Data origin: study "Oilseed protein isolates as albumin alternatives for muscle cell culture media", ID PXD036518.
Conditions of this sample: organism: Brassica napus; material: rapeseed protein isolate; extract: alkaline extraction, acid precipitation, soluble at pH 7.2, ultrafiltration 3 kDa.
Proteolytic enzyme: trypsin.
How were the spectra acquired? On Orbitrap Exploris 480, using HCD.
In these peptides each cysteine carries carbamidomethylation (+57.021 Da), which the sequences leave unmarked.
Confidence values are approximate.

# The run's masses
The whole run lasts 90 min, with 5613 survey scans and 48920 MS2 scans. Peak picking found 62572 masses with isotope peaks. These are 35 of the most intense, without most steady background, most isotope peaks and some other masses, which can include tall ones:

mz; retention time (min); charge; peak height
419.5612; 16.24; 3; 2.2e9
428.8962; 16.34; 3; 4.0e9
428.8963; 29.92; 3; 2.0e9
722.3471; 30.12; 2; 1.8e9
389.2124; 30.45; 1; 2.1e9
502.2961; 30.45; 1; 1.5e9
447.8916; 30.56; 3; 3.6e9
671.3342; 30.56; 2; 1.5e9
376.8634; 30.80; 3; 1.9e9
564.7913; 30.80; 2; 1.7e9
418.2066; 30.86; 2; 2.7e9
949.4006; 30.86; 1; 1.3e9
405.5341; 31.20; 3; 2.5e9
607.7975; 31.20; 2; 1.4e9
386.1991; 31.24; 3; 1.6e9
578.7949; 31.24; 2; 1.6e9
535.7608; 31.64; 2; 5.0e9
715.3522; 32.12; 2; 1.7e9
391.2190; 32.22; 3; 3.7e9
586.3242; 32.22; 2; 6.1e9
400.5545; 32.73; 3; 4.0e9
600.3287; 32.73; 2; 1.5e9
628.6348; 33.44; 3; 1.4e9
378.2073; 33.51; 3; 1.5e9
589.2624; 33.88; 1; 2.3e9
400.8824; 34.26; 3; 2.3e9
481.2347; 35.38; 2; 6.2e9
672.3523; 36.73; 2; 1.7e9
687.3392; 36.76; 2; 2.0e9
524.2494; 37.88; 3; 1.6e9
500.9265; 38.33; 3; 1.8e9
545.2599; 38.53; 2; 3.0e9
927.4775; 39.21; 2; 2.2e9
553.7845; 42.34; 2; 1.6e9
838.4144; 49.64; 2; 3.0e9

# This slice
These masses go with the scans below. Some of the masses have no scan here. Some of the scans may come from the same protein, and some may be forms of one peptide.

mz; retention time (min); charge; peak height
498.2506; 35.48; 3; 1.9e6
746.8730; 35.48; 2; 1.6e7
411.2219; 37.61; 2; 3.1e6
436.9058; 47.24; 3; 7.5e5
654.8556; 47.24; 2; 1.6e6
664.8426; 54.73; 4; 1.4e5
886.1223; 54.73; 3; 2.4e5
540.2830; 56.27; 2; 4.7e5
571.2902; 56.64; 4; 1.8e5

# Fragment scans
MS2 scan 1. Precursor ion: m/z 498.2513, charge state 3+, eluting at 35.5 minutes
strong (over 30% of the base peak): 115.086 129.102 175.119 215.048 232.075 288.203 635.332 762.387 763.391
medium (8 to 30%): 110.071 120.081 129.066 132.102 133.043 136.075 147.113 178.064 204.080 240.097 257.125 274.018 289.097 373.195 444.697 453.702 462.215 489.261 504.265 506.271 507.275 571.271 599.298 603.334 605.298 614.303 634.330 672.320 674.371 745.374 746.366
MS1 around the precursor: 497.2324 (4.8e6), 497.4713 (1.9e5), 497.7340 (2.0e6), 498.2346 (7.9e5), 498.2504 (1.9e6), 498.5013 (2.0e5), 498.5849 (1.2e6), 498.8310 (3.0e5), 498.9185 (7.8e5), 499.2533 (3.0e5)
Best match: KEETTTEAVKDEL, probability 0.90
Ions assigned:
504.265  y4
674.371  y6
672.320  b6-H2O
603.334  y5
132.102  y1
571.271  b5-H2O

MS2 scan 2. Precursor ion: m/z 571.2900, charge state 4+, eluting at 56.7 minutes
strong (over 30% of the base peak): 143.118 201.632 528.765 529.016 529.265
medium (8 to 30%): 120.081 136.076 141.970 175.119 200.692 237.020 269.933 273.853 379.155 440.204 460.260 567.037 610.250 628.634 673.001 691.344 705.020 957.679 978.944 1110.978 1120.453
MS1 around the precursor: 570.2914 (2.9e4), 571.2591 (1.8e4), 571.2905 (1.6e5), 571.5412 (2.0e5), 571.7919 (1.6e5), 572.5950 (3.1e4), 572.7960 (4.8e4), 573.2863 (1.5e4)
Best match: unassigned

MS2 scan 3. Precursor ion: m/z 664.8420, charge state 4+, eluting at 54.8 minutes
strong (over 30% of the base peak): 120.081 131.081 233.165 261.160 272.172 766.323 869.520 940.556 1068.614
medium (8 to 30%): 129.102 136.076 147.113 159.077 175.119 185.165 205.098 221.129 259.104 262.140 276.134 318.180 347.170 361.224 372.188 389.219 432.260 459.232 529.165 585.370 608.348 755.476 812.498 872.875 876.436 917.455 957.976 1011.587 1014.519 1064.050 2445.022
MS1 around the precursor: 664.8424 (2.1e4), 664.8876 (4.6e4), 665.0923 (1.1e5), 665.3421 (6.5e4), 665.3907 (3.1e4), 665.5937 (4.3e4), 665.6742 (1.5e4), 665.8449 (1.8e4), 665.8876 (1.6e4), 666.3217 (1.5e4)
Best match: SASGNIVLYDGDRTKEDIISFIDK, probability 0.90
Ions assigned:
131.081  a2
120.081  imm(F)
957.976  y16(2+)
159.077  b2
1014.519  y17(2+)
136.076  imm(Y)
259.104  SGN internal
1064.050  y18(2+)
129.102  y1-H2O
372.188  SGNI internal
147.113  y1
262.140  y2
Likely interfering peptide: IFGAAGGGLTLVPR [z=2] - y1 175.119, b2 261.160, y2 272.172, b3 318.180, b4 389.219, y5 585.370, y7 755.476, y8 812.498, y9 869.520, y10 940.556, y12 1068.614

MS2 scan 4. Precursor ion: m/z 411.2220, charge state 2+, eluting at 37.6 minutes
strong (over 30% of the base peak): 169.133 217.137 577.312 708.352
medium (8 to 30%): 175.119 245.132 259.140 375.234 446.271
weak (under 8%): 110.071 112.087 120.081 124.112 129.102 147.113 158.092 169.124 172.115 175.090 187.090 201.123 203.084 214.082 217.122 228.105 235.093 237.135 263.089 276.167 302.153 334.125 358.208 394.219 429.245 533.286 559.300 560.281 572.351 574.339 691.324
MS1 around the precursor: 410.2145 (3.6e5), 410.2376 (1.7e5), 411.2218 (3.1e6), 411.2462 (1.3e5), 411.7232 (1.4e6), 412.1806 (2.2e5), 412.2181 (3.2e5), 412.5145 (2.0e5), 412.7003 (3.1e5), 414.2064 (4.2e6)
Best match: LMAMSLR, probability 0.40; LMMASLR, probability 0.20; another sequence or form, probability 0.40
These differ by one swap of neighbours.
Ions assigned for the first candidate:
577.312  y5
217.137  a2
708.352  y6
175.119  y1
245.132  b2
375.234  y3
203.084  MA internal
334.125  MAM internal
158.092  y1-NH3
358.208  y3-NH3
560.281  y5-NH3
112.087  imm(R-NH3)
175.090  MA-CO internal
559.300  y5-H2O
201.123  SL internal
691.324  y6-NH3

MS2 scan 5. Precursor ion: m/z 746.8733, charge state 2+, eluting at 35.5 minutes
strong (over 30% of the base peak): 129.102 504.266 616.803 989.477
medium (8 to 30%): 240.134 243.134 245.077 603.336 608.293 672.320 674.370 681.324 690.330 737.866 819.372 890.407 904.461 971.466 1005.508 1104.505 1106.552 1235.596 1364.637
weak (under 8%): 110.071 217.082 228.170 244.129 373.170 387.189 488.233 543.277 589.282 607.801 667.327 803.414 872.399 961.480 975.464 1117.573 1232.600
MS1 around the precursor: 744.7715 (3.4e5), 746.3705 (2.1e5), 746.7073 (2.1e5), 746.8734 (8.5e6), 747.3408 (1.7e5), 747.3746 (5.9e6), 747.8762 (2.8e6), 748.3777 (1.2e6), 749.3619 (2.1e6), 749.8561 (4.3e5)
Same neutral mass as scan 1, at another charge and at about the same time. The peaks in common include scan 1's y4, y5 and y6.
Best match: KEETTTEAVKDEL, probability 0.99
Ions assigned:
989.477  b9
504.266  y4
616.803  b11(2+)
681.324  b12(2+)
890.407  b8
240.134  b2-H2O
690.330  b6
245.077  DE internal
737.866  prec-H2O(2+)
819.372  b7
1235.596  y11
1364.637  y12
674.370  y6
603.336  y5
672.320  b6-H2O
243.134  y2-H2O
1106.552  y10
1005.508  y9
971.466  b9-H2O
904.461  y8
608.293  b11-NH3(2+)
217.082  DE-CO internal
387.189  b3
607.801  b11-H2O(2+)
1117.573  b10
872.399  b8-H2O
803.414  y7
488.233  b4
244.129  KD internal
961.480  a9
373.170  KDE internal
589.282  b5
228.170  VK internal
1232.600  b11

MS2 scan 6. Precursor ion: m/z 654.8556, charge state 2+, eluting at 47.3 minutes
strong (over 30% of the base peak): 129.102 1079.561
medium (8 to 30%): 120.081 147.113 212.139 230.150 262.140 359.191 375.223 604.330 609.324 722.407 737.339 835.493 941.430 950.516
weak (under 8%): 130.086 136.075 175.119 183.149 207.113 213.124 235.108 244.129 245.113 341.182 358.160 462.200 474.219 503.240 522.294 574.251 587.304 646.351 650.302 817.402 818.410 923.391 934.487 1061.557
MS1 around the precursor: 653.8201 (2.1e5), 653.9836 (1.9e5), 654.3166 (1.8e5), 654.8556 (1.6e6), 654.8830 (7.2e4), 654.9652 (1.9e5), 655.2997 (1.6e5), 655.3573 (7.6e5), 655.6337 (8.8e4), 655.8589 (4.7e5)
Best match: TKEDIISFIDK, probability 0.99
Ions assigned:
129.102  y1-H2O
1079.561  y9
120.081  imm(F)
609.324  y5
230.150  b2
950.516  y8
722.407  y6
262.140  y2
147.113  y1
604.330  y10(2+)
835.493  y7
212.139  b2-H2O
375.223  y3
359.191  b3
522.294  y4
474.219  b4
358.160  EDI internal
130.086  y1-NH3
587.304  b5
245.113  y2-NH3
1061.557  y9-H2O
341.182  b3-H2O
235.108  SF internal
207.113  SF-CO internal
213.124  b2-NH3
934.487  b8
244.129  y2-H2O

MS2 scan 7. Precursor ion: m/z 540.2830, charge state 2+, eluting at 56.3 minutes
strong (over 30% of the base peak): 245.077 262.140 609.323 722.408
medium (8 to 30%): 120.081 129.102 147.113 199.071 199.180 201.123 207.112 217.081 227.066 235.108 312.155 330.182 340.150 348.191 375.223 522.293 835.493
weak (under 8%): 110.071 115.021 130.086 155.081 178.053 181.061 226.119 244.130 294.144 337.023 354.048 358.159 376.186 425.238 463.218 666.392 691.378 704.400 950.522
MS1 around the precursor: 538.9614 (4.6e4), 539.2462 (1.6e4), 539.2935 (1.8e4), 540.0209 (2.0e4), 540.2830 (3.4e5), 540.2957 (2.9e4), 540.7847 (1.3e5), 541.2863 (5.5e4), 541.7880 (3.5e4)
Against scan 6, the neutral mass is about 229.15 Da lighter. Shared peaks include that scan's y1, y2, y3, y4, y5, y6, y7 and y8. Moved by the same mass: scan 6's b4 to 245.077 (b2 here), b5 to 358.159 (b3 here).
Best match: EDIISFIDK, probability 0.99
Ions assigned:
609.323  y5
722.408  y6
245.077  b2
262.140  y2
375.223  y3
235.108  SF internal
120.081  imm(F)
227.066  b2-H2O
522.293  y4
147.113  y1
129.102  y1-H2O
207.112  SF-CO internal
217.081  a2
835.493  y7
330.182  ISF-H2O internal
201.123  IS internal
348.191  ISF internal
340.150  b3-H2O
463.218  SFID internal
358.159  b3
130.086  y1-NH3
950.522  y8
244.130  y2-H2O
704.400  y6-H2O
376.186  FID internal

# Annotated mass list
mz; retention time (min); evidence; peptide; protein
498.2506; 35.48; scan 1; KEETTTEAVKDEL; Protein disulfide-isomerase (A0ABQ7Y7Y7)
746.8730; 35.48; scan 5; KEETTTEAVKDEL; Protein disulfide-isomerase (A0ABQ7Y7Y7)
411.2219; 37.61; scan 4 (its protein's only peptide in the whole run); LMAMSLR (only a guess); hypothetical protein (A0A078I3B0), if the peptide is right (rests on one peptide)
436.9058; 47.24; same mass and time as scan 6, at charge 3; TKEDIISFIDK; Protein disulfide-isomerase (A0ABQ7Y7Y7)
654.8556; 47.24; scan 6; TKEDIISFIDK; Protein disulfide-isomerase (A0ABQ7Y7Y7)
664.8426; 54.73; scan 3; SASGNIVLYDGDRTKEDIISFIDK; Protein disulfide-isomerase (A0ABQ7Y7Y7)
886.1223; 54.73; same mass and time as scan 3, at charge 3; SASGNIVLYDGDRTKEDIISFIDK; Protein disulfide-isomerase (A0ABQ7Y7Y7)
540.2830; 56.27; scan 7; EDIISFIDK; Protein disulfide-isomerase (A0ABQ7Y7Y7)
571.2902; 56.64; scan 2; unassigned; -

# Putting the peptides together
- Scans 1, 3, 5, 6 and 7: 4 peptides of Protein disulfide-isomerase (HID58_081513, A0ABQ7Y7Y7). These scans cover residues 456-479 and 489-501 of its 501 residues.